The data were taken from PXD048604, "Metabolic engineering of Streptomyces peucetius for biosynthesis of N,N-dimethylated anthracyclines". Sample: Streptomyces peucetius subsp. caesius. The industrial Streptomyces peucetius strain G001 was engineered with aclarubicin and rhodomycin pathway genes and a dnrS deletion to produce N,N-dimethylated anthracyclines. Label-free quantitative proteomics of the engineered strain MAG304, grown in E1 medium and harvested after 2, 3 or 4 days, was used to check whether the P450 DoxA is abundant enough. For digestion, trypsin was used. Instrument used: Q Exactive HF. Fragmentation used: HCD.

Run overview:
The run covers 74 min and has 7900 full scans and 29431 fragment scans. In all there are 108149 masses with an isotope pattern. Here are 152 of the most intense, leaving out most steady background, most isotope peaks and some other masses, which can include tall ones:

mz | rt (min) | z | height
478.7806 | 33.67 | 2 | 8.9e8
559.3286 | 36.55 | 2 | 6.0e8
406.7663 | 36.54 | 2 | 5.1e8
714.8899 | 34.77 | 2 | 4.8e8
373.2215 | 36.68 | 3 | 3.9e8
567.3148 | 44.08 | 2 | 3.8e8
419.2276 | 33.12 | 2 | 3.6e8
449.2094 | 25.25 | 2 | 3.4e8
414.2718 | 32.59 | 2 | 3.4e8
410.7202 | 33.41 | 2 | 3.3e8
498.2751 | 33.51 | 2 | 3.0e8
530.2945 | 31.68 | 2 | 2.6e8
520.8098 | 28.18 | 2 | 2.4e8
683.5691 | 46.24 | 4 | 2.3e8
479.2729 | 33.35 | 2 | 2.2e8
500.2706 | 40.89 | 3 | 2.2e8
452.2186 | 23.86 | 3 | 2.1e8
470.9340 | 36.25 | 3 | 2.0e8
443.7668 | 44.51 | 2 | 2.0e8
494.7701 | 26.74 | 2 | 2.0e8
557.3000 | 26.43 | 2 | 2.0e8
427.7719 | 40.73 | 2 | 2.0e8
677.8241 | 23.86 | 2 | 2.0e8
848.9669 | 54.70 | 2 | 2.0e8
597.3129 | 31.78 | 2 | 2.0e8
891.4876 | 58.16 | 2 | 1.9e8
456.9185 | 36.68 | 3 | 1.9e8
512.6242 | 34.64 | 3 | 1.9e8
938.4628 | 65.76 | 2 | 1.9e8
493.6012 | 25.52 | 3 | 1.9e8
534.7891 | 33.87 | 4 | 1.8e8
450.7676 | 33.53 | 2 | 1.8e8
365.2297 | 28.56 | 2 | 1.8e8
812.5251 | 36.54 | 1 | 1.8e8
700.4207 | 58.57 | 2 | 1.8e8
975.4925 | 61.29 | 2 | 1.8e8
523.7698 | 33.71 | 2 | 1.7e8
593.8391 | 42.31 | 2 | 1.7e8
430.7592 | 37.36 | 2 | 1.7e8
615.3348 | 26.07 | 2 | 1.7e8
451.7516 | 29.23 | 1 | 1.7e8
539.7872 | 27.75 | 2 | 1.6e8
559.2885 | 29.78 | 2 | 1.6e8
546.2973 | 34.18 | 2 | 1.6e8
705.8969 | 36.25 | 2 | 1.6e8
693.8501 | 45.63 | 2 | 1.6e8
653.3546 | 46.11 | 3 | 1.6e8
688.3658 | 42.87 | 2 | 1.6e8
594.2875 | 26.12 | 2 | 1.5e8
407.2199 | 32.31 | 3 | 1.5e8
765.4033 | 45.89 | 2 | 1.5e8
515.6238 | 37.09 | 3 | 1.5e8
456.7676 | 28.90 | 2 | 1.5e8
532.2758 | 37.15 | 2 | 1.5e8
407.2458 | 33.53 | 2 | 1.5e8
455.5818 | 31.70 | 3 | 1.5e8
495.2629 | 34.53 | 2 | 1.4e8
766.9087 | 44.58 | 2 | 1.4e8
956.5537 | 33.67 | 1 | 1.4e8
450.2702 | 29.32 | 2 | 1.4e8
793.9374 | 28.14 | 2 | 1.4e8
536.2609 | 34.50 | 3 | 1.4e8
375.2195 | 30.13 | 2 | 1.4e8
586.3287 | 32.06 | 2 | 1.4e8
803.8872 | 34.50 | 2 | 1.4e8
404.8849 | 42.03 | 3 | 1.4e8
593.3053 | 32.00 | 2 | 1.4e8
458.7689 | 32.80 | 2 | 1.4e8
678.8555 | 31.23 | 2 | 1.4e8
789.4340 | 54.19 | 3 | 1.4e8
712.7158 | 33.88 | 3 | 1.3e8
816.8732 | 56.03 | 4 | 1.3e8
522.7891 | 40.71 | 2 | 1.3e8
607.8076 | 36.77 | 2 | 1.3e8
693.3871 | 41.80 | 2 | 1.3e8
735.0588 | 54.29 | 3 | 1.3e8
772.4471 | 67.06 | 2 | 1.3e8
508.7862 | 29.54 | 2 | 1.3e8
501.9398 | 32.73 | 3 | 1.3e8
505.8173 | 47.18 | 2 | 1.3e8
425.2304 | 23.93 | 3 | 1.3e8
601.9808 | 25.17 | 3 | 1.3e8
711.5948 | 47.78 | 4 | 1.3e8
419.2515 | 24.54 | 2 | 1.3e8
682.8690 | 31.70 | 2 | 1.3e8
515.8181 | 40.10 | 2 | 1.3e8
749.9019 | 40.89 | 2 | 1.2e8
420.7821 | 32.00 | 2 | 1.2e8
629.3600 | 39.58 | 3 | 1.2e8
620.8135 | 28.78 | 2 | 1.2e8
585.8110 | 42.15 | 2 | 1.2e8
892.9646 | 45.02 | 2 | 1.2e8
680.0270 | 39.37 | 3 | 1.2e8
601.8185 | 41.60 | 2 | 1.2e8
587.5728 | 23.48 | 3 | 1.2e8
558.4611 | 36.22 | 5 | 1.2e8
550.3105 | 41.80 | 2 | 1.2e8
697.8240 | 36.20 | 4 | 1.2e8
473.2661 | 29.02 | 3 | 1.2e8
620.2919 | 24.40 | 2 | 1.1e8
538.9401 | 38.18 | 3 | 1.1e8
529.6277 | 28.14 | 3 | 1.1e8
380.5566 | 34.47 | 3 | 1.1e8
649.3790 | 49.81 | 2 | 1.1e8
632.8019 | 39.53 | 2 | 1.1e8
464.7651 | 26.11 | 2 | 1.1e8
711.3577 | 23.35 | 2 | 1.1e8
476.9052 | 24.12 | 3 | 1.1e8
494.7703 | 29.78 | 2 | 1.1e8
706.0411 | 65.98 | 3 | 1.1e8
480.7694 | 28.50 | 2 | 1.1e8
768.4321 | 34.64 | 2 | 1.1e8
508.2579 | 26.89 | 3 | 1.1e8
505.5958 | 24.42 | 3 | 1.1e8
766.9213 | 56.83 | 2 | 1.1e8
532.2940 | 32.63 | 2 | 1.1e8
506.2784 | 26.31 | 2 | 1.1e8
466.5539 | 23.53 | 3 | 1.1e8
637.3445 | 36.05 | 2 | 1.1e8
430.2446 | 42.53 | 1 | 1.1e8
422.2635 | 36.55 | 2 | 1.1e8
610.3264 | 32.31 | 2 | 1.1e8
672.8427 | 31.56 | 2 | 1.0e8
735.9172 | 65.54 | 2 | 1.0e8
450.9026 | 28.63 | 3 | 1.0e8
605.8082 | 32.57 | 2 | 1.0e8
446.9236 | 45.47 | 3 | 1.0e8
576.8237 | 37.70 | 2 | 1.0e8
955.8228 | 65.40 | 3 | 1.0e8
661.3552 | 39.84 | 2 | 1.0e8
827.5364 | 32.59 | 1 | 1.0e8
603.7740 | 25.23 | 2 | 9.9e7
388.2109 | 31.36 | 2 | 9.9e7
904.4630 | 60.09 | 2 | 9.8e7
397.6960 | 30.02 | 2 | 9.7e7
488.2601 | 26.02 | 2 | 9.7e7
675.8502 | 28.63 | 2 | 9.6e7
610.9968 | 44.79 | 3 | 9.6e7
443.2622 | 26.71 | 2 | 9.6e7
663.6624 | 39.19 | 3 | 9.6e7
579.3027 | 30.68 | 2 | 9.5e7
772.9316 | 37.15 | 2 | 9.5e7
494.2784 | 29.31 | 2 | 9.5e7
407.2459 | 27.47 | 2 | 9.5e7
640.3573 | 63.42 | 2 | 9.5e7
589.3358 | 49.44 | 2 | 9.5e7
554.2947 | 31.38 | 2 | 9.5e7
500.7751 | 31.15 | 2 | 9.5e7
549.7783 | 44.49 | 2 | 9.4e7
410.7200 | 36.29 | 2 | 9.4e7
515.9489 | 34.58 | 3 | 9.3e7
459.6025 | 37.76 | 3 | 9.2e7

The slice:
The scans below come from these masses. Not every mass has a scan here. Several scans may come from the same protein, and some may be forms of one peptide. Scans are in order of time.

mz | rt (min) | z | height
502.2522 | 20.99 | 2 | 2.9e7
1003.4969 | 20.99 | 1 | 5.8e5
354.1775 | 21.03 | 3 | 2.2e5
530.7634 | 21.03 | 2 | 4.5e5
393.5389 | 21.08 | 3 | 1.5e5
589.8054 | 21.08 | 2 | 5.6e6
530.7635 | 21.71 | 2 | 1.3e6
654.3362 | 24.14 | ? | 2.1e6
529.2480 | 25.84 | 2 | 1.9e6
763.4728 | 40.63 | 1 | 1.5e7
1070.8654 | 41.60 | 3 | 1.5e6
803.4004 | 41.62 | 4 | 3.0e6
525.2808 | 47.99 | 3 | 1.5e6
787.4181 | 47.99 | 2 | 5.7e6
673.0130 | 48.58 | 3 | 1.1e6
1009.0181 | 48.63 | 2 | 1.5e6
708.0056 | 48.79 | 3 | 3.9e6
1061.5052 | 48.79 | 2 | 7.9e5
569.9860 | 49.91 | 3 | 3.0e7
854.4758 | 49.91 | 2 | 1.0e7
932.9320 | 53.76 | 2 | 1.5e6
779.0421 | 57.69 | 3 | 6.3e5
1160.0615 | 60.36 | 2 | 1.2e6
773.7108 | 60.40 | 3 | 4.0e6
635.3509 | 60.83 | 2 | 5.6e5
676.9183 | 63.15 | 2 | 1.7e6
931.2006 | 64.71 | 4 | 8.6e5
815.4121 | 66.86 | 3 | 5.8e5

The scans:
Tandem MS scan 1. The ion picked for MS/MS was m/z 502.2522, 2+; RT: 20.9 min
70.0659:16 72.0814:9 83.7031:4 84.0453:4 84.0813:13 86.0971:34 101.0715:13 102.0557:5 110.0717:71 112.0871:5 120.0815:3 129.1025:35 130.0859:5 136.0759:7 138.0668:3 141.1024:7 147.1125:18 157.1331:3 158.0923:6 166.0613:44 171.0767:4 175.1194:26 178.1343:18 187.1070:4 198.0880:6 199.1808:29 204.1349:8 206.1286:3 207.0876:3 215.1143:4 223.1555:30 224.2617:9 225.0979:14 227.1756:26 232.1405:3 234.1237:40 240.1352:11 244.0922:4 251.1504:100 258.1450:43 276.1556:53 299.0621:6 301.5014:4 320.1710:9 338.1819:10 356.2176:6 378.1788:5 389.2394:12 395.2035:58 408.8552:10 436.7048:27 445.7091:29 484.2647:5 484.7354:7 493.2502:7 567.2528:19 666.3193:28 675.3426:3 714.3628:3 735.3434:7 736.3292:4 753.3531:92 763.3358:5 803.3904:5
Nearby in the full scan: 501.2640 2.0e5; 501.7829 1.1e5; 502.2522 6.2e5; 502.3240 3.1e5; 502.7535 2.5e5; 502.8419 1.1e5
Peak assignments:
- y1 +R, 175.12
- y2 +G, 232.14
- y3 +Y, 395.20
- y5 +GD, 567.25
- y6 +V, 666.32
- y7 +S, 753.35
- y8++ +H, 445.71
- b2 +LH, 251.15
- b3 +S, 338.18
- y1-NH3, 158.09
- y2-NH3, 215.11
- y3-NH3, 378.18
- y7-H2O, 735.34
- y7-NH3, 736.33
- y8-H2O++, 436.70
- b3-H2O, 320.17
- a2, 223.16
- precursor-H2O++, 493.25
- internal SV, 187.11
- internal HS-H2O, 207.09
- internal HS, 225.10
- imm V, 72.08
- imm L/I, 86.10
- imm H, 110.07
- imm R-NH3, 112.09
- imm Y, 136.08
Plausible peptides: {"LHSVGDYGR": "confident"}

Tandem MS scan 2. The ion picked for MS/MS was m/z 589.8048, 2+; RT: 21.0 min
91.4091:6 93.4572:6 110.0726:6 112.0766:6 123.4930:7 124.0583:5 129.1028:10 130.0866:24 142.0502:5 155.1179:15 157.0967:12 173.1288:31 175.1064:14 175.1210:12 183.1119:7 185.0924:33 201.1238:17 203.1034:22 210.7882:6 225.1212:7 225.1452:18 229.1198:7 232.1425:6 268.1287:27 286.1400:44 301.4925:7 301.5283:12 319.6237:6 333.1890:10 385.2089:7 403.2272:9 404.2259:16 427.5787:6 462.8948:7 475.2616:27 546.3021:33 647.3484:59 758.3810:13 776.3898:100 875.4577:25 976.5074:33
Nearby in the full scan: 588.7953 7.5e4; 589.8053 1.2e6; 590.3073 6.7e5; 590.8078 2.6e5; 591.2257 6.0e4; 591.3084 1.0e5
Peak assignments:
- y1 +R, 175.12
- y2 +G, 232.14
- y3 +T, 333.19
- y4 +A, 404.23
- y5 +A, 475.26
- y6 +A, 546.30
- y7 +T, 647.35
- y8 +E, 776.39
- y9 +V, 875.46
- y10 +T, 976.51
- b2 +TT, 203.10
- y8-H2O, 758.38
- b2-H2O, 185.09
- b3-H2O, 286.14
- b4-H2O, 385.21
- a2, 175.11
- internal TV-CO, 173.13
- internal TV-H2O, 183.11
- internal TV, 201.12
- internal VE, 229.12
Plausible peptides: {"TTTVETAAATGR": "confident"}
Protein: ATP synthase subunit beta (atpD, A0ABY6IBQ4)

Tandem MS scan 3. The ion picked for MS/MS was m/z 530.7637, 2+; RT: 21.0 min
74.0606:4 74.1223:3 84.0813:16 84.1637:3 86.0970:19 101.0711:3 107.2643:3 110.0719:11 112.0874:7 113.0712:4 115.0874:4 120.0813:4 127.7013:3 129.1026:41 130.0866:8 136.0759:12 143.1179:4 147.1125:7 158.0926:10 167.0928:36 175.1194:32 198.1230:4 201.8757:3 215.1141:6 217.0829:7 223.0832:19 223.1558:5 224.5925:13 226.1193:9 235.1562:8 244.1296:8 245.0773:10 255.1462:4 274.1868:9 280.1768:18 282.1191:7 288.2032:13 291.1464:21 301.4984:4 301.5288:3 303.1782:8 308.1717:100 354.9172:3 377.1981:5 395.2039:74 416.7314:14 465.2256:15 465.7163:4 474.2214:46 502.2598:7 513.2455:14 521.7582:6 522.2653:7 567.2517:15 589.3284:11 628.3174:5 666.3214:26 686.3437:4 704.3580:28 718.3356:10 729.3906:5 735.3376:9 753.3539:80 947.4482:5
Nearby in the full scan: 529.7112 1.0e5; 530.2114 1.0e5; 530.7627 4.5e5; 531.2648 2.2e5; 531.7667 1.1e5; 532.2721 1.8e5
Against scan 1, the neutral mass is about 57.02 Da heavier. Recurring here: that scan's y1, y5 and y7. Moved by the same mass, divided by the ion's charge: scan 1's b2 to 308.17, b3 to 395.20, y8++ to 474.22.
Peak assignments:
- y1 +R, 175.12
- y5, 567.25
- y7 +SV, 753.35
- y8++ +H[Carbamidomethyl], 474.22
- b2 +LH[Carbamidomethyl], 308.17
- b3 +S, 395.20
- b6 +VGD, 666.32
- y1-NH3, 158.09
- y2-NH3, 215.11
- y7-H2O, 735.34
- b3-H2O, 377.20
- a2, 280.18
- precursor-H2O++, 521.76
- internal SVG-H2O, 226.12
- internal SVG, 244.13
- internal H[Carbamidomethyl]S, 282.12
- imm L/I, 86.10
- imm H, 110.07
- imm R-NH3, 112.09
- imm Y, 136.08
Plausible peptides: {"LH[Carbamidomethyl]SVGDYGR": "probable"}

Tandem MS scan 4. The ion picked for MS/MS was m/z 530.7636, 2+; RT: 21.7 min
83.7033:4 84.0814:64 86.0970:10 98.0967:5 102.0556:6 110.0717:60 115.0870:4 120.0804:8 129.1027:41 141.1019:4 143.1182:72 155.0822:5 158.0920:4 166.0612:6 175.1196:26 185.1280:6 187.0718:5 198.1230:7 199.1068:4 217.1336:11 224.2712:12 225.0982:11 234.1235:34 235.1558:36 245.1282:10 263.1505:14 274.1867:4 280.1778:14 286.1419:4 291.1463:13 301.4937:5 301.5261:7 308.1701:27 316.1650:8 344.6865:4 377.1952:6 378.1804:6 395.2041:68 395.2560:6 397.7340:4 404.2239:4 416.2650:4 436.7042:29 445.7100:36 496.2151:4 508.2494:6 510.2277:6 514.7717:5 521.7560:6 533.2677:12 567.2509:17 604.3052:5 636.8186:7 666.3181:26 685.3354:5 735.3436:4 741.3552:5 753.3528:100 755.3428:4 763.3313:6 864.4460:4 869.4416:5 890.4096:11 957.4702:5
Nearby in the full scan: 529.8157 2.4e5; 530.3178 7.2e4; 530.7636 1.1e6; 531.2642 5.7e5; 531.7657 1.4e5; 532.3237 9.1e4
The same precursor as scan 3. A modification may sit on another residue here, which would move the fragments between the two sites. Shared peaks include that scan's b2, b3, b6, y1, y5 and y7.
Peak assignments:
- y1 +R, 175.12
- y4 +DYG, 510.23
- y5 +G, 567.25
- y7 +SV, 753.35
- y8 +H, 890.41
- y8++, 445.71
- b2 +[Carbamidomethyl]-LH, 308.17
- b3 +S, 395.20
- b6 +VGD, 666.32
- y1-NH3, 158.09
- y3-NH3, 378.18
- y7-H2O, 735.34
- y8-H2O++, 436.70
- b3-H2O, 377.20
- a1, 143.12
- a2, 280.18
- precursor-H2O++, 521.76
- internal HS, 225.10
- imm L/I, 86.10
- imm H, 110.07
Plausible peptides: {"[Carbamidomethyl]-LHSVGDYGR": "likely"}

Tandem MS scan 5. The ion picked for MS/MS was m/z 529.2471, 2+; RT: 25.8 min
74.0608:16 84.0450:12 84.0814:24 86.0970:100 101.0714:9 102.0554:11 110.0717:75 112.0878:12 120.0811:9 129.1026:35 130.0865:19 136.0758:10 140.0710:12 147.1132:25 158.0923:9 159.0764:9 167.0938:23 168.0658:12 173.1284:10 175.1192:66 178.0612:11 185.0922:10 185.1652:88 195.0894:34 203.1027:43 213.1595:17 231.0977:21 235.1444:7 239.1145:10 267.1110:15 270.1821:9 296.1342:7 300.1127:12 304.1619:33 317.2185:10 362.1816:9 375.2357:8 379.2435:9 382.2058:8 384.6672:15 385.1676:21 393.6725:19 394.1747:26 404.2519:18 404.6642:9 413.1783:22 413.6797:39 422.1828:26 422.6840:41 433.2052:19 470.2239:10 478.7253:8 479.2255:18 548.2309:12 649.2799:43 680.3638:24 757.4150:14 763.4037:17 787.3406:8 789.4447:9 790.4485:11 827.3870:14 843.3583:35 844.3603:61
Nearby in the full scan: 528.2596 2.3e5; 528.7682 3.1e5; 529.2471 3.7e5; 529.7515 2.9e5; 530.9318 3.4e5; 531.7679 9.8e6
Peak assignments:
- y1 +K, 147.11
- y4 +TGV, 404.25
- y6 +FE, 680.36
- y8++ +EM[Oxidation], 478.73
- b2 +TE, 231.10
- y1-H2O, 129.10
- y1-NH3, 130.09
- y7-CH4SO, 763.40
- a1, 74.06
- a2, 203.10
- imm E-H2O, 84.05
- imm K-NH3, 84.08
- imm E, 102.06
- imm F, 120.08
Plausible peptides: {"TEM[Oxidation]FETGVK": "probable"}
Protein: ATP synthase subunit beta (atpD, A0ABY6IBQ4)

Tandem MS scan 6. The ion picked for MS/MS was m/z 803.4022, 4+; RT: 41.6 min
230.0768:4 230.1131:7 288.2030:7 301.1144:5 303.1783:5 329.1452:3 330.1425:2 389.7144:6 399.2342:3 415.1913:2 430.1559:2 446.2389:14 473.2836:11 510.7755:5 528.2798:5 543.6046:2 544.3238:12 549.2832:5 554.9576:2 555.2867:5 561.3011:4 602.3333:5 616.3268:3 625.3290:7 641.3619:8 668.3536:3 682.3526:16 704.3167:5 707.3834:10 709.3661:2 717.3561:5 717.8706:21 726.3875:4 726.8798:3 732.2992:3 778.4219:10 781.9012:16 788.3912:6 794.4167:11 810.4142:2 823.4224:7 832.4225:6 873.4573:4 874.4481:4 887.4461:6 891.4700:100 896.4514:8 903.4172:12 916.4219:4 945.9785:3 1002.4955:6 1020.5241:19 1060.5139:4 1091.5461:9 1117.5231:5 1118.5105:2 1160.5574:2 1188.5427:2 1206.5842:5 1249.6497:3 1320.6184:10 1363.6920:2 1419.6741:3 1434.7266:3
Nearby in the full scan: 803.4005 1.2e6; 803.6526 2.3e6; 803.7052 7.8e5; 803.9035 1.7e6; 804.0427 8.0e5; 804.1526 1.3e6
Peak assignments:
- y3 +GAR, 303.18
- y5 +GL, 473.28
- y6 +A, 544.32
- y7 +Y, 707.38
- y8 +S, 794.42
- y9 +P, 891.47
- y9++, 446.24
- y10 +E, 1020.52
- y11 +A, 1091.55
- y12 +D, 1206.58
- y13 +N, 1320.62
- y14 +V, 1419.67
- b3 +RIE, 399.23
- b4 +E, 528.28
- b5 +L, 641.36
- b6 +H, 778.42
- b6++, 389.71
- b8++ +LE, 510.78
- b9++ +T, 561.30
- b10 +Q, 1249.65
- b10++, 625.33
- b11 +N, 1363.69
- b11++, 682.35
- b12 +A, 1434.73
- b12++, 717.87
- b13++ +Q, 781.90
- b14++ +T, 832.42
- b14+++, 555.29
- b15++ +Q, 896.45
- b16++ +V, 945.98
- b18++ +ND, 1060.51
- b20++ +AE, 1160.56
- y9-H2O, 873.46
- y9-NH3, 874.45
- y10-H2O, 1002.50
- b10-H2O++, 616.33
- b12-NH3++, 709.37
- b14-H2O++, 823.42
- b15-H2O++, 887.45
- internal ND, 230.08
- internal TQ, 230.11
- internal NDA, 301.11
- internal VND, 329.15
- internal TQNA, 415.19
- internal NDAE, 430.16
Plausible peptides: {"RIEELHLETQNAQTQVNDAEPSYAGLGAR": "confident"}

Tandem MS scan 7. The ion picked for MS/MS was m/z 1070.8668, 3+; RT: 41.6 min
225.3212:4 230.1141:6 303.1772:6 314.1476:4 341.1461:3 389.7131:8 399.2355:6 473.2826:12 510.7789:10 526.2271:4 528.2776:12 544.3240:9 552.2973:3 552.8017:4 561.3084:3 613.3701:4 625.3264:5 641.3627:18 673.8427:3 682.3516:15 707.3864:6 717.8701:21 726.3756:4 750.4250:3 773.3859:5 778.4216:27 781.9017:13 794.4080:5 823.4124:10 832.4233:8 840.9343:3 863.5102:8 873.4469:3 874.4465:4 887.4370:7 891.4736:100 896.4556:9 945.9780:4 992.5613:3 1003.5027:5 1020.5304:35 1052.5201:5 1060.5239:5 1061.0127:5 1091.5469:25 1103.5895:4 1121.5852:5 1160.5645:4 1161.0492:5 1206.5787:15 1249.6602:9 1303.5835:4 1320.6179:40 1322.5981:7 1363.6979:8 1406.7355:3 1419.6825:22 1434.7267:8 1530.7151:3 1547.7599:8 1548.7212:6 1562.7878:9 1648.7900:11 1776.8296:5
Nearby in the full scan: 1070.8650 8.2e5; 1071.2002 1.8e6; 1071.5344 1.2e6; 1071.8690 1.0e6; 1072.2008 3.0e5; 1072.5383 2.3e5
The same neutral mass as scan 6, in a different charge state and at about the same time. The peaks in common include scan 6's y6, y7, y8, y9, y11, y12, y13 and y14.
Peak assignments:
- y3 +GAR, 303.18
- y5 +GL, 473.28
- y6 +A, 544.32
- y7 +Y, 707.39
- y8 +S, 794.41
- y9 +P, 891.47
- y11 +AE, 1091.55
- y12 +D, 1206.58
- y13 +N, 1320.62
- y14 +V, 1419.68
- y15 +Q, 1547.76
- y16 +T, 1648.79
- y17 +Q, 1776.83
- b3 +RIE, 399.24
- b4 +E, 528.28
- b5 +L, 641.36
- b6 +H, 778.42
- b6++, 389.71
- b8 +LE, 1020.53
- b8++, 510.78
- b9 +T, 1121.59
- b9++, 561.31
- b10 +Q, 1249.66
- b10++, 625.33
- b11 +N, 1363.70
- b11++, 682.35
- b12 +A, 1434.73
- b12++, 717.87
- b13 +Q, 1562.79
- b13++, 781.90
- b14++ +T, 832.42
- b15++ +Q, 896.46
- b16++ +V, 945.98
- b18++ +ND, 1060.52
- b20++ +AE, 1160.56
- y9-H2O, 873.45
- y9-NH3, 874.45
- y13-NH3, 1303.58
- y15-NH3, 1530.72
- b9-H2O, 1103.59
- b9-H2O++, 552.30
- b11-NH3++, 673.84
- b13-NH3++, 773.39
- b14-H2O++, 823.41
- b15-H2O++, 887.44
- a5, 613.37
- a6, 750.43
- a12, 1406.74
- internal TQ, 230.11
- internal QNA, 314.15
- b9-H2O++ isotope, 552.80
Plausible peptides: {"RIEELHLETQNAQTQVNDAEPSYAGLGAR": "confident"}

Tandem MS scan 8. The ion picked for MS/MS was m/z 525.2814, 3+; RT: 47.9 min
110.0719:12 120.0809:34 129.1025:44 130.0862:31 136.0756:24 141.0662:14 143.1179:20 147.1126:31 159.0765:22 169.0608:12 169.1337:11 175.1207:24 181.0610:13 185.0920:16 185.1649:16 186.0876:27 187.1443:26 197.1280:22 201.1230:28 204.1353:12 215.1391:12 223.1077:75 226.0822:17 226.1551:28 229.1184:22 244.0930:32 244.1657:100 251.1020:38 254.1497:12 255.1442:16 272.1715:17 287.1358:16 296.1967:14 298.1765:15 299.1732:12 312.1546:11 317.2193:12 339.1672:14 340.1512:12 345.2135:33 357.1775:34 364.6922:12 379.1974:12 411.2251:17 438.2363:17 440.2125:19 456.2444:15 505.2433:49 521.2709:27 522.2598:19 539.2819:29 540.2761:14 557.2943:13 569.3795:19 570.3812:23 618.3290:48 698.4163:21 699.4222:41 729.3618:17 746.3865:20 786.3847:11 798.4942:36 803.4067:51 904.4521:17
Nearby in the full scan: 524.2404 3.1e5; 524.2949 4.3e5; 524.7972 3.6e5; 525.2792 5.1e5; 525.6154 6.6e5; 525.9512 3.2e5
Peak assignments:
- y1 +K, 147.11
- y2 +P, 244.17
- y3 +T, 345.21
- y4 +C[Carbamidomethyl], 505.24
- y5 +L, 618.33
- y6 +Q, 746.39
- y7 +G, 803.41
- y8 +T, 904.45
- b2 +QD, 244.09
- b3 +L, 357.18
- b4 +V, 456.24
- b5 +T, 557.29
- y1-H2O, 129.10
- y1-NH3, 130.09
- y2-H2O, 226.16
- y6-NH3, 729.36
- y6-H2O++, 364.69
- y7-NH3, 786.38
- b2-H2O, 226.08
- b3-H2O, 339.17
- b3-NH3, 340.15
- b4-H2O, 438.24
- b5-H2O, 539.28
- internal TG-H2O, 141.07
- internal TG, 159.08
- internal GQ, 186.09
- internal TL-CO, 187.14
- internal TL-H2O, 197.13
- internal VT, 201.12
- internal TL, 215.14
- internal DL, 229.12
- internal TGQ, 287.14
- internal GQL, 299.17
Plausible peptides: {"QDLVTLTGQLC[Carbamidomethyl]TPK": "confident"}

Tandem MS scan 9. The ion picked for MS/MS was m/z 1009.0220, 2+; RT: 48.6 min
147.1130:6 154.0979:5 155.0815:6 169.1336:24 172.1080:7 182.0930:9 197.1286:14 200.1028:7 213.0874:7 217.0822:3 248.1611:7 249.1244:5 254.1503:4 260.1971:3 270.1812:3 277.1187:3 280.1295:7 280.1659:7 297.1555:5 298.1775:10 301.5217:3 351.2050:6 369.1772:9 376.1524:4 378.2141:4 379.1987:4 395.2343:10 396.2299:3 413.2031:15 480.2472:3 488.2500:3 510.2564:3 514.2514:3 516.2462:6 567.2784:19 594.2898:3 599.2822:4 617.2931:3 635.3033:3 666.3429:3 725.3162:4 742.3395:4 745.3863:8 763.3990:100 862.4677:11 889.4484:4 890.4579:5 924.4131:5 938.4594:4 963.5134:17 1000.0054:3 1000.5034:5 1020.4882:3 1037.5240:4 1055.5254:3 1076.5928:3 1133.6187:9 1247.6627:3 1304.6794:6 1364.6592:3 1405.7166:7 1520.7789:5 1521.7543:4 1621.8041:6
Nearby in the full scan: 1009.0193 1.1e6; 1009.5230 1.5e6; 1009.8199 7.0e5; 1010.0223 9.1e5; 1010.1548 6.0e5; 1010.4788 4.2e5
Peak assignments:
- y1 +K, 147.11
- y2 +T, 248.16
- y4 +DF, 510.26
- y5 +G, 567.28
- y6 +V, 666.34
- y7 +P, 763.40
- y8 +V, 862.47
- y9 +T, 963.51
- y10 +I, 1076.59
- y11 +G, 1133.62
- y12 +N, 1247.66
- y13 +G, 1304.68
- y16 +TDT, 1621.80
- b2 +QA, 200.10
- b3 +P, 297.16
- y7-H2O, 745.39
- b2-H2O, 182.09
- b3-NH3, 280.13
- b4-H2O, 378.21
- b4-NH3, 379.20
- b5-NH3, 480.25
- b6-H2O, 594.29
- b10-NH3, 924.41
- a2, 172.11
- precursor-H2O++, 1000.01
- precursor-NH3++, 1000.50
- internal PV-CO, 169.13
- internal PV, 197.13
- internal TD, 217.08
- internal FT, 249.12
- internal PVG, 254.15
- internal PVT-H2O, 280.17
- internal PVT, 298.18
- internal PVGD, 369.18
- internal PVTD, 413.20
- internal PVTDT, 514.25
- internal PVGDF, 516.25
- internal PVGDFT, 617.29
Plausible peptides: {"QAPVTDTGNGITVPVGDFTK": "confident"}
Protein: ATP synthase subunit beta (atpD, A0ABY6IBQ4)

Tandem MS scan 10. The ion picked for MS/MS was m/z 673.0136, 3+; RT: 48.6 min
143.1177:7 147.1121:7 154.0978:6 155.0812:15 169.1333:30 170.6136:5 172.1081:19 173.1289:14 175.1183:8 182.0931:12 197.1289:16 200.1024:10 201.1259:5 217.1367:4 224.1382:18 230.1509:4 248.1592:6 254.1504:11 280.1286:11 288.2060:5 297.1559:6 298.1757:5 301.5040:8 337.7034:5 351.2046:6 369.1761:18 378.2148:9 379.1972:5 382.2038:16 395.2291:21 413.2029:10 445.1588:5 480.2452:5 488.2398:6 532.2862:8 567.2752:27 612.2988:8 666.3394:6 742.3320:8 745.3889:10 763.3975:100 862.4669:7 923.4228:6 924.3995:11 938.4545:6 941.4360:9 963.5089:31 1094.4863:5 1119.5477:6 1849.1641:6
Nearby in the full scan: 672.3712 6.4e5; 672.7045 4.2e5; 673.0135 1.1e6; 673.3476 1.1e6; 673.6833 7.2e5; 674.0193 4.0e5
Same neutral mass as scan 9, in a different charge state and at about the same time. Recurring here: that scan's b3, y1, y2, y5, y6, y7, y8 and y9.
Peak assignments:
- y1 +K, 147.11
- y2 +T, 248.16
- y3 +F, 395.23
- y5 +GD, 567.28
- y6 +V, 666.34
- y7 +P, 763.40
- y7++, 382.20
- y8 +V, 862.47
- y9 +T, 963.51
- b2 +QA, 200.10
- b3 +P, 297.16
- b6 +VTD, 612.30
- b10, 941.44
- y2-H2O, 230.15
- y7-H2O, 745.39
- b2-H2O, 182.09
- b3-NH3, 280.13
- b4-H2O, 378.21
- b4-NH3, 379.20
- b5-NH3, 480.25
- b10-H2O, 923.42
- b10-NH3, 924.40
- a2, 172.11
- internal PV-CO, 169.13
- internal PV, 197.13
- internal PVG, 254.15
- internal PVT, 298.18
- internal PVGD, 369.18
- internal PVTD, 413.20
Plausible peptides: {"QAPVTDTGNGITVPVGDFTK": "confident"}
Protein: ATP synthase subunit beta (atpD, A0ABY6IBQ4)

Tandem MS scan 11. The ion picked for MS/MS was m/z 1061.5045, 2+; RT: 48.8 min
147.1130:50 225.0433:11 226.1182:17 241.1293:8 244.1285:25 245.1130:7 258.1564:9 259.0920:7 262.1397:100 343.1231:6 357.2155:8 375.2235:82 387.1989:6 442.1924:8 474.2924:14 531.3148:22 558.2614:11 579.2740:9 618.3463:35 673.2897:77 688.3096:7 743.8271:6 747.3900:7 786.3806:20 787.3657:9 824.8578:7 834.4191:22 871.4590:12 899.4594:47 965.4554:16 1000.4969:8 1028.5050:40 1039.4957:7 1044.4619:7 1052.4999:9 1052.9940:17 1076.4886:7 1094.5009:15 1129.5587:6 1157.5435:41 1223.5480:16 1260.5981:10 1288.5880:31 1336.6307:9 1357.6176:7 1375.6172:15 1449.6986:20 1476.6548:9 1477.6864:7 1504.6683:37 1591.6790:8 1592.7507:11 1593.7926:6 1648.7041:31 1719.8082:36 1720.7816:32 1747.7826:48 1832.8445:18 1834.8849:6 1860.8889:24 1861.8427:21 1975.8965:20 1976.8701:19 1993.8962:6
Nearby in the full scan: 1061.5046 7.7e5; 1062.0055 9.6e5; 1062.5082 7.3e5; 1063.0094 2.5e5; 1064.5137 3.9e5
Peak assignments:
- y1 +K, 147.11
- y2 +D, 262.14
- y3 +I, 375.22
- y4 +V, 474.29
- y5 +G, 531.31
- y6 +S, 618.35
- y7 +E, 747.39
- y8 +S, 834.42
- y9 +M, 965.46
- y10 +E, 1094.50
- y11 +E, 1223.55
- y12 +I, 1336.63
- y13 +L, 1449.70
- b2 +TR, 258.16
- b3 +E, 387.20
- b5 +GN, 558.26
- b6 +D, 673.29
- b7 +L, 786.38
- b8 +I, 899.46
- b9 +E, 1028.51
- b10 +E, 1157.54
- b10++, 579.27
- b11 +M, 1288.59
- b12 +S, 1375.62
- b12++, 688.31
- b13 +E, 1504.67
- b14 +S, 1591.68
- b15 +G, 1648.70
- b15++, 824.86
- b16 +V, 1747.78
- b18 +ID, 1975.90
- y2-H2O, 244.13
- y2-NH3, 245.11
- y3-H2O, 357.22
- y10-H2O, 1076.49
- b2-NH3, 241.13
- b12-H2O, 1357.62
- b13-H2O++, 743.83
- a8, 871.46
- a11, 1260.60
- a13, 1476.65
- precursor-H2O++, 1052.50
- precursor-NH3++, 1052.99
- internal EE, 259.09
Plausible peptides: {"TREGNDLIEEMSESGVIDK": "confident"}
Protein: ATP synthase subunit beta (atpD, A0ABY6IBQ4)

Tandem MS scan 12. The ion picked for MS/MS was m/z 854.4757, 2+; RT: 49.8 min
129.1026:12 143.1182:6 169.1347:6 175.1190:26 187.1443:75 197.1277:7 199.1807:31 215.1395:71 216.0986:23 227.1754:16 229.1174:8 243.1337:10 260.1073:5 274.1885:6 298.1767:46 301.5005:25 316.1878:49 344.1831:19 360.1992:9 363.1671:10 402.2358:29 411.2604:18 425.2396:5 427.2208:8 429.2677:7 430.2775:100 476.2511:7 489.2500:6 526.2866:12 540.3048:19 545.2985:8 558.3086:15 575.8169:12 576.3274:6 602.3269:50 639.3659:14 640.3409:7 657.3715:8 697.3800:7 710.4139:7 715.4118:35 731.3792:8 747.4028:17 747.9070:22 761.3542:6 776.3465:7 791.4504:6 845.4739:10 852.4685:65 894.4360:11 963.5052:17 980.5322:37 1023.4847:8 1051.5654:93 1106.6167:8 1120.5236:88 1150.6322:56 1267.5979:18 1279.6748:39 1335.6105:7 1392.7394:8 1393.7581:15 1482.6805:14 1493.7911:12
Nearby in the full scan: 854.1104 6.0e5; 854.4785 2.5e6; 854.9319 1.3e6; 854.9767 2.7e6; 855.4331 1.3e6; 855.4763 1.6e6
Peak assignments:
- y1 +R, 175.12
- y2 +V, 274.19
- y4 +GV, 430.28
- y5 +D, 545.30
- y6 +G, 602.33
- y7 +L, 715.41
- y8 +H, 852.47
- y9 +Q, 980.53
- y10 +A, 1051.57
- y10++, 526.29
- y11 +V, 1150.63
- y11++, 575.82
- y12 +E, 1279.67
- y12++, 640.34
- y13 +L, 1392.74
- y14 +T, 1493.79
- y14++, 747.40
- b2 +TL, 215.14
- b3 +T, 316.19
- b4 +L, 429.27
- b5 +E, 558.31
- b6 +V, 657.37
- b10, 1106.62
- y9-NH3, 963.51
- b2-H2O, 197.13
- b3-H2O, 298.18
- b4-H2O, 411.26
- b5-H2O, 540.30
- b6-H2O, 639.37
- b7-H2O, 710.41
- a2, 187.14
- precursor-H2O++, 845.47
- internal EV, 229.12
- internal LE, 243.13
- internal TLE, 344.18
- y14++ isotope, 747.91
Plausible peptides: {"TLTLEVAQHLGDGVVR": "confident"}
Protein: ATP synthase subunit beta (atpD, A0ABY6IBQ4)
Probably mixed in: IISQFPEYLEEGQR, charge 2, m/z 854.93; its peaks: b2 227.18, y3 360.20, y7 894.44, y9 1120.52, y10 1267.60, y12 1482.68

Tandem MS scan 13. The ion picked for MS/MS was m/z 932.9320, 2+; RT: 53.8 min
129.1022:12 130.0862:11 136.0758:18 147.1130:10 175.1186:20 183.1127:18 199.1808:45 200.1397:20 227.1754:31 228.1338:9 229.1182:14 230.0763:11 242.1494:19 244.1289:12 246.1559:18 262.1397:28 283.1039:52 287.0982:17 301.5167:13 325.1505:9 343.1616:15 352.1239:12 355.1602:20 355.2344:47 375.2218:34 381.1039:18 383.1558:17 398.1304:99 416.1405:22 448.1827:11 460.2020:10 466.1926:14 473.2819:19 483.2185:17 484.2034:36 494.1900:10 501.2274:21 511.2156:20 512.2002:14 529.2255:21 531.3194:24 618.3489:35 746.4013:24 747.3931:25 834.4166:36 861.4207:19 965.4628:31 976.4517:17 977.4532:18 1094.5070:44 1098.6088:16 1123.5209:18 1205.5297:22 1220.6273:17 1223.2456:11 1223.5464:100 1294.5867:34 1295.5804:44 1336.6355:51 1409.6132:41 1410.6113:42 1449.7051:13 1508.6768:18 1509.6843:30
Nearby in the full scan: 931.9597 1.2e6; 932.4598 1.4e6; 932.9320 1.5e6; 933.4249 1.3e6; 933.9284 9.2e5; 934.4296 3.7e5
Relative to scan 11, the neutral mass is about 257.14 Da lighter. Shared peaks include scan 11's y6, y7, y8, y9, y10, y11, y12 and y13. Moved by the same mass: that scan's b6 to 416.14 (b4 here), b7 to 529.23 (b5 here).
Peak assignments:
- y1 +K, 147.11
- y2 +D, 262.14
- y3 +I, 375.22
- y5 +GV, 531.32
- y6 +S, 618.35
- y7 +E, 747.39
- y8 +S, 834.42
- y9 +M, 965.46
- y10 +E, 1094.51
- y11 +E, 1223.55
- y12 +I, 1336.64
- y13 +L, 1449.71
- b4, 416.14
- b5 +L, 529.23
- y1-H2O, 129.10
- y1-NH3, 130.09
- y2-H2O, 244.13
- y11-H2O, 1205.53
- b3-H2O, 283.10
- b4-H2O, 398.13
- b5-H2O, 511.22
- b5-NH3, 512.20
- a5, 501.23
- internal LI-CO, 199.18
- internal LI, 227.18
- internal DL, 229.12
- internal ND, 230.08
- internal GND, 287.10
- internal NDL, 343.16
Plausible peptides: {"EGNDLIEEMSESGVIDK": "confident"}
Protein: ATP synthase subunit beta (atpD, A0ABY6IBQ4)

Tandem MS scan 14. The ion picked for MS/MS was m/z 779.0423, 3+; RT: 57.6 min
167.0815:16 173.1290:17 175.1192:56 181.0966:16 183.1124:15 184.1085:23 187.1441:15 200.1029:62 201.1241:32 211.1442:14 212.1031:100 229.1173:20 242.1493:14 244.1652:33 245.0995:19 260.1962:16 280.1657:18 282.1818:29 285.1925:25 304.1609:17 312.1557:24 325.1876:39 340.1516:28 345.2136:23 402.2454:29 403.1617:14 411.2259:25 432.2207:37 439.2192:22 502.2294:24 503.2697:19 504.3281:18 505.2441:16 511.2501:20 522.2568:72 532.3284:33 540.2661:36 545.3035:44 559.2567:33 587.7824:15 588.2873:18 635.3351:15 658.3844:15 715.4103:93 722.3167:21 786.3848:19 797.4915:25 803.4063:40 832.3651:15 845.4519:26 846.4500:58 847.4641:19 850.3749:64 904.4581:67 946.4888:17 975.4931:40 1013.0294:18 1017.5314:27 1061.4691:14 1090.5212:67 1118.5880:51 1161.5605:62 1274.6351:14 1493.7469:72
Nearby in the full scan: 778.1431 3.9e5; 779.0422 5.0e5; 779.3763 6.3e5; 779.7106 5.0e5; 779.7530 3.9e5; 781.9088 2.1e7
Peak assignments:
- y1 +R, 175.12
- y2 +E, 304.16
- y3 +Q, 432.22
- y4 +L, 545.30
- y5 +L, 658.38
- y6 +G, 715.41
- y7 +M, 846.45
- y8 +E, 975.49
- y9 +D, 1090.52
- y10 +A, 1161.56
- y11 +L, 1274.64
- b2 +M[Oxidation]P, 245.10
- b4 +SA, 403.16
- b5 +V, 502.23
- b6 +G, 559.26
- b7 +Y, 722.32
- b8 +Q, 850.37
- b10 +PN, 1061.47
- b2-CH4SO, 181.10
- b8-H2O, 832.37
- internal PNL, 325.19
- internal PNLAD, 511.25
Plausible peptides: {"M[Oxidation]PSAVGYQPNLADEMGLLQER": "confident"}
Protein: ATP synthase subunit beta (atpD, A0ABY6IBQ4)

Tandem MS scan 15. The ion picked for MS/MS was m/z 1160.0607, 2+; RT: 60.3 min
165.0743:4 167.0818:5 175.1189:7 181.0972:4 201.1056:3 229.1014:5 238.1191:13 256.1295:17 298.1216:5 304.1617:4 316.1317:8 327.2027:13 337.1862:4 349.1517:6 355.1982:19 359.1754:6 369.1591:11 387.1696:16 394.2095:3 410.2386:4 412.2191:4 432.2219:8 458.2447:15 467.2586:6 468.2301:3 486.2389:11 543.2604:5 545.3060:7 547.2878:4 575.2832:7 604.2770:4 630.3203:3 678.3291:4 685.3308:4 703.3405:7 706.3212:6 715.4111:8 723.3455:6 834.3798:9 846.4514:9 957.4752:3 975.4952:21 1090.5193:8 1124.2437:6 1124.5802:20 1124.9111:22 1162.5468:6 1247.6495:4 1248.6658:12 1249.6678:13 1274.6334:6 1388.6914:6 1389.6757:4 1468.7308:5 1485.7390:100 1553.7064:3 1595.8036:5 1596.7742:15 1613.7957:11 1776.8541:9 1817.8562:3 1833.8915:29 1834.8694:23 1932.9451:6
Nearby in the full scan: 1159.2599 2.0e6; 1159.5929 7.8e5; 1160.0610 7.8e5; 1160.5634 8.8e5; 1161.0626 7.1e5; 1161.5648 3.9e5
Relative to scan 14, the neutral mass is about 16.00 Da lighter. Shared peaks include that scan's y2, y3, y4, y6, y7, y8, y9 and y11. Moved by the same mass: that scan's b2 to 229.10, b4 to 387.17, b5 to 486.24, b6 to 543.26, b7 to 706.32.
Peak assignments:
- y1 +R, 175.12
- y2 +E, 304.16
- y3 +Q, 432.22
- y4 +L, 545.31
- y6 +GL, 715.41
- y7 +M, 846.45
- y8 +E, 975.50
- y9 +D, 1090.52
- y11 +LA, 1274.63
- y12 +N, 1388.69
- y13 +P, 1485.74
- y14 +Q, 1613.80
- y15 +Y, 1776.85
- y16 +G, 1833.89
- y17 +V, 1932.95
- b2 +MP, 229.10
- b3 +S, 316.13
- b4 +A, 387.17
- b5 +V, 486.24
- b6 +G, 543.26
- b7 +Y, 706.32
- b8 +Q, 834.38
- y8-H2O, 957.48
- y14-H2O, 1595.80
- y14-NH3, 1596.77
- b3-H2O, 298.12
- b4-H2O, 369.16
- b5-H2O, 468.23
- a2, 201.11
- a4, 359.18
- a5, 458.24
- a7, 678.33
- internal PSA-H2O, 238.12
- internal PSA, 256.13
- internal GYQ, 349.15
- internal PSAV, 355.20
- internal PSAVG, 412.22
- internal PSAVGY, 575.28
Plausible peptides: {"MPSAVGYQPNLADEMGLLQER": "confident"}
Protein: ATP synthase subunit beta (atpD, A0ABY6IBQ4)

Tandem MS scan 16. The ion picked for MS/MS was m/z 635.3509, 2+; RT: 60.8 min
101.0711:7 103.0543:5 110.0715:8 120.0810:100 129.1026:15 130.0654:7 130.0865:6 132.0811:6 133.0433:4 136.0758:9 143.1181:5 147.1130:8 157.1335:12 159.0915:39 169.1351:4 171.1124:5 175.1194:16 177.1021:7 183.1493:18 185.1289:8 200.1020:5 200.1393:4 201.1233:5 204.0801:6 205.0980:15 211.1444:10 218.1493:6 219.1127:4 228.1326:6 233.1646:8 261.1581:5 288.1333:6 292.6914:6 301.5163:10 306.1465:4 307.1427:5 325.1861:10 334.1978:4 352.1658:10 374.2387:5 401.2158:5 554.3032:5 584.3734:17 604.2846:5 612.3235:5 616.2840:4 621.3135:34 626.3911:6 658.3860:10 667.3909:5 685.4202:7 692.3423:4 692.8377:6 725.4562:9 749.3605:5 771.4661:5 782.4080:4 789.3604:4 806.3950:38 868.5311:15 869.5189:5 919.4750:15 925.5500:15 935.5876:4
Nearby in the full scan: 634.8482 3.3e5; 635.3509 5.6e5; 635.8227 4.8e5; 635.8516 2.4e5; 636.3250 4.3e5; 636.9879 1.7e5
Peak assignments:
- y1 +R, 175.12
- y6, 658.39
- y7 +L, 771.47
- y8 +P, 868.53
- y9 +G, 925.55
- b6, 612.32
- imm W, 159.09
Plausible peptides: {"GTWGPLGEALLR": "likely"}

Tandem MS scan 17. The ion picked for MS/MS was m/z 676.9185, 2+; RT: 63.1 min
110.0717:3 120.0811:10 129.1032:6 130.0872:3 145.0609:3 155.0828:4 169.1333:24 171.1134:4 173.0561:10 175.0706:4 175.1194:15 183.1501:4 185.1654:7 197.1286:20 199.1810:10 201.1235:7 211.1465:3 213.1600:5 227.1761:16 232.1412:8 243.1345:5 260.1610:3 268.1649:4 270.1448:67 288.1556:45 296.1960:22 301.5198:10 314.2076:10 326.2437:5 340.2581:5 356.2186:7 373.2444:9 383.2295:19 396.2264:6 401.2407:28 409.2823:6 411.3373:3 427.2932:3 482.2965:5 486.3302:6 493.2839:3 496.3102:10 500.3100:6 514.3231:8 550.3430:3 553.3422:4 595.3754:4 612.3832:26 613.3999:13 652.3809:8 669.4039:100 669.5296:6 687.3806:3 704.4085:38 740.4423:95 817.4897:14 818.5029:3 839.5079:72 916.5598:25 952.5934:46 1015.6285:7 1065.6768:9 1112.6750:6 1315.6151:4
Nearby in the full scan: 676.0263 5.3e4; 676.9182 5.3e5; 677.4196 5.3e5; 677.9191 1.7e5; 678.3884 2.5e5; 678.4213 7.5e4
Peak assignments:
- y1 +R, 175.12
- y2 +G, 232.14
- y6, 612.38
- y7 +G, 669.40
- y8 +A, 740.44
- y9 +V, 839.51
- y10 +L, 952.59
- y11 +L, 1065.68
- b2 +SS, 175.07
- b3 +L, 288.16
- b4 +L, 401.24
- b5 +L, 514.32
- b6 +V, 613.40
- y7-NH3, 652.38
- b3-H2O, 270.14
- b4-H2O, 383.23
- b5-H2O, 496.31
- b6-H2O, 595.38
- a3, 260.16
- a4, 373.24
- a5, 486.33
- internal GP, 155.08
- internal VA, 171.11
- internal PL-CO, 183.15
- internal LV-CO, 185.17
- internal LL-CO, 199.18
- internal SL, 201.12
- internal PL, 211.15
- internal LV, 213.16
- internal LL, 227.18
- internal GPL, 268.16
- internal SLL-H2O, 296.20
- internal SLL, 314.21
- internal LLV, 326.24
- internal LLL, 340.26
- internal SLLL, 427.29
Plausible peptides: {"SSLLLVAGPLGIGR": "confident"}

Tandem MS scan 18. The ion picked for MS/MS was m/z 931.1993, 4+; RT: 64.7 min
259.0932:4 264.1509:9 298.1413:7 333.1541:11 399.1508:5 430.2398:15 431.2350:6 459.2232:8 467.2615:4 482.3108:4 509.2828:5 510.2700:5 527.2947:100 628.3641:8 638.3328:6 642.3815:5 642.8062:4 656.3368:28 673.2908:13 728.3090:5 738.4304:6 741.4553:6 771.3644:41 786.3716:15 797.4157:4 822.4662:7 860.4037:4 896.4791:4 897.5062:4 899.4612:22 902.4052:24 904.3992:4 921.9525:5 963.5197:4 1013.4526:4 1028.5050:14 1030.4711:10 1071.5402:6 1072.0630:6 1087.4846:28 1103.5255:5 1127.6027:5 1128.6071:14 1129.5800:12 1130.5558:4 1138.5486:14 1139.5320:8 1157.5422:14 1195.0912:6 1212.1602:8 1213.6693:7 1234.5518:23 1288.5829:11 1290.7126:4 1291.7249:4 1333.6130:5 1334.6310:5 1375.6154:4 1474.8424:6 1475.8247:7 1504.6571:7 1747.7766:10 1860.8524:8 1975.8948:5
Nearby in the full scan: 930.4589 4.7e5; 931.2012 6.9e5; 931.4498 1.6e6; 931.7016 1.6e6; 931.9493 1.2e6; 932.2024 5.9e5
Relative to scan 11, the neutral mass is about 1599.77 Da heavier. Shared peaks include that scan's b8, b9, b10, b11, b12, b13, b16 and b18.
Peak assignments:
- y4, 430.24
- y5 +P, 527.29
- y5++, 264.15
- y6 +E, 656.34
- y7 +D, 771.36
- y8 +M, 902.41
- y9 +Q, 1030.47
- y10 +G, 1087.48
- y11 +F, 1234.55
- y12 +V, 1333.61
- b6, 673.29
- b7 +L, 786.37
- b8 +I, 899.46
- b9 +E, 1028.51
- b10 +E, 1157.54
- b11 +M, 1288.58
- b12 +S, 1375.62
- b13 +E, 1504.66
- b16 +SGV, 1747.78
- b17 +I, 1860.85
- b18 +D, 1975.89
- b21++ +KTA, 1138.55
- b22++ +L, 1195.09
- y5-H2O, 509.28
- y5-NH3, 510.27
- y6-H2O, 638.33
- b10-H2O, 1139.53
- internal EE, 259.09
- internal FGQ, 333.15
Plausible peptides: {"TREGNDLIEEMSESGVIDKTALVFGQMDEPPGTR": "confident"}
Protein: ATP synthase subunit beta (atpD, A0ABY6IBQ4)

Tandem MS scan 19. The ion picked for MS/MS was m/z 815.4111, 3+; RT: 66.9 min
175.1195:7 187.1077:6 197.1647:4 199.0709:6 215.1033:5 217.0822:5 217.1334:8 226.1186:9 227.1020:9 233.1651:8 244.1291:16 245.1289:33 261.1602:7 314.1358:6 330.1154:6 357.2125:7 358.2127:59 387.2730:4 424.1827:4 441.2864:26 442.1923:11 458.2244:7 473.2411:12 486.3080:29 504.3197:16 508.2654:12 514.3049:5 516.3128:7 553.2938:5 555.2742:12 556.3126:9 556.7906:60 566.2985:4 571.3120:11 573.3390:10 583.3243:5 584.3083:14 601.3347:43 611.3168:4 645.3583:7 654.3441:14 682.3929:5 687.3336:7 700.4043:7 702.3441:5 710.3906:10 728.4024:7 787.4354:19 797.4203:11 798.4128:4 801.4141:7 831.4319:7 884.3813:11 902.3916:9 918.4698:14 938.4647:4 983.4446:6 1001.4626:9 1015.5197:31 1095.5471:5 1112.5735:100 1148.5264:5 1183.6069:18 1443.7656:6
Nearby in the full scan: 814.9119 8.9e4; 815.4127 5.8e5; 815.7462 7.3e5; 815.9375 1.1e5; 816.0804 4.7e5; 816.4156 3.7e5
Peak assignments:
- y1 +R, 175.12
- y3 +LV, 387.27
- y4 +E, 516.31
- y5 +E, 645.36
- y6 +W, 831.43
- y7 +S, 918.47
- y8 +P, 1015.52
- y8++, 508.27
- y9 +P, 1112.57
- y9++, 556.79
- y10 +A, 1183.61
- y12 +FL, 1443.77
- b2 +ES, 217.08
- b8, 902.39
- b9 +V, 1001.46
- b10 +F, 1148.53
- y9-NH3, 1095.55
- b2-H2O, 199.07
- b3-H2O, 330.12
- b8-H2O, 884.38
- b9-H2O, 983.44
- internal PE, 227.10
- internal FL-CO, 233.17
- internal FL, 261.16
- internal PES, 314.14
- internal PESQ, 442.19
- internal ESQL, 458.22
- internal PESQL, 555.27
- internal PESQLV, 654.34
Plausible peptides: {"ESMPESQLVFLAPPSWEELVR": "confident"}

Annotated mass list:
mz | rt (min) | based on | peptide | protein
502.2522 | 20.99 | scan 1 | LHSVGDYGR | -
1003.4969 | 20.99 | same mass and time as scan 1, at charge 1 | LHSVGDYGR | -
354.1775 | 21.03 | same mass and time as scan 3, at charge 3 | LH[Carbamidomethyl]SVGDYGR | -
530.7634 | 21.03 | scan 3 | LH[Carbamidomethyl]SVGDYGR | -
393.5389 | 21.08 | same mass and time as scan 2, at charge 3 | TTTVETAAATGR | atpD
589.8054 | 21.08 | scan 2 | TTTVETAAATGR | atpD
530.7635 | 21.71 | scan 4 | [Carbamidomethyl]-LHSVGDYGR (uncertain) | -
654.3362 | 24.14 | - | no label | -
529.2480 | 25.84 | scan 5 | TEM[Oxidation]FETGVK | atpD
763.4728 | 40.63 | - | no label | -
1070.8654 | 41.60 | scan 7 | RIEELHLETQNAQTQVNDAEPSYAGLGAR | -
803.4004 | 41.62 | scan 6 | RIEELHLETQNAQTQVNDAEPSYAGLGAR | -
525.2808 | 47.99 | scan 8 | QDLVTLTGQLC[Carbamidomethyl]TPK | -
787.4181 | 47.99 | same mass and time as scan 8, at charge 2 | QDLVTLTGQLC[Carbamidomethyl]TPK | -
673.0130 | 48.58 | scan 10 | QAPVTDTGNGITVPVGDFTK | atpD
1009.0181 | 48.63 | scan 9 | QAPVTDTGNGITVPVGDFTK | atpD
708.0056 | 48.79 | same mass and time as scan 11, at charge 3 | TREGNDLIEEMSESGVIDK | atpD
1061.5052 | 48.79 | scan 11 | TREGNDLIEEMSESGVIDK | atpD
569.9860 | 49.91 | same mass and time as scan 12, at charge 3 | TLTLEVAQHLGDGVVR | atpD
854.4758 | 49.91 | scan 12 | TLTLEVAQHLGDGVVR | atpD
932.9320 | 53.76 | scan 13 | EGNDLIEEMSESGVIDK | atpD
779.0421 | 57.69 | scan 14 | M[Oxidation]PSAVGYQPNLADEMGLLQER | atpD
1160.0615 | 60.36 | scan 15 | MPSAVGYQPNLADEMGLLQER | atpD
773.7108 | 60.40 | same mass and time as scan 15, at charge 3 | MPSAVGYQPNLADEMGLLQER | atpD
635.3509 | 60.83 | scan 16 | GTWGPLGEALLR (uncertain) | -
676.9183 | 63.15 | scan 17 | SSLLLVAGPLGIGR | -
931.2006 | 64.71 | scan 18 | TREGNDLIEEMSESGVIDKTALVFGQMDEPPGTR | atpD
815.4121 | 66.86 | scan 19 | ESMPESQLVFLAPPSWEELVR | -

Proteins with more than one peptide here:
- Scans 2, 5, 9, 10, 11, 12, 13, 14, 15 and 18: 8 peptides of ATP synthase subunit beta (atpD, A0ABY6IBQ4). These scans cover residues 2-13, 53-68, 81-100, 140-148, 200-233 and 279-299 of its 480 residues.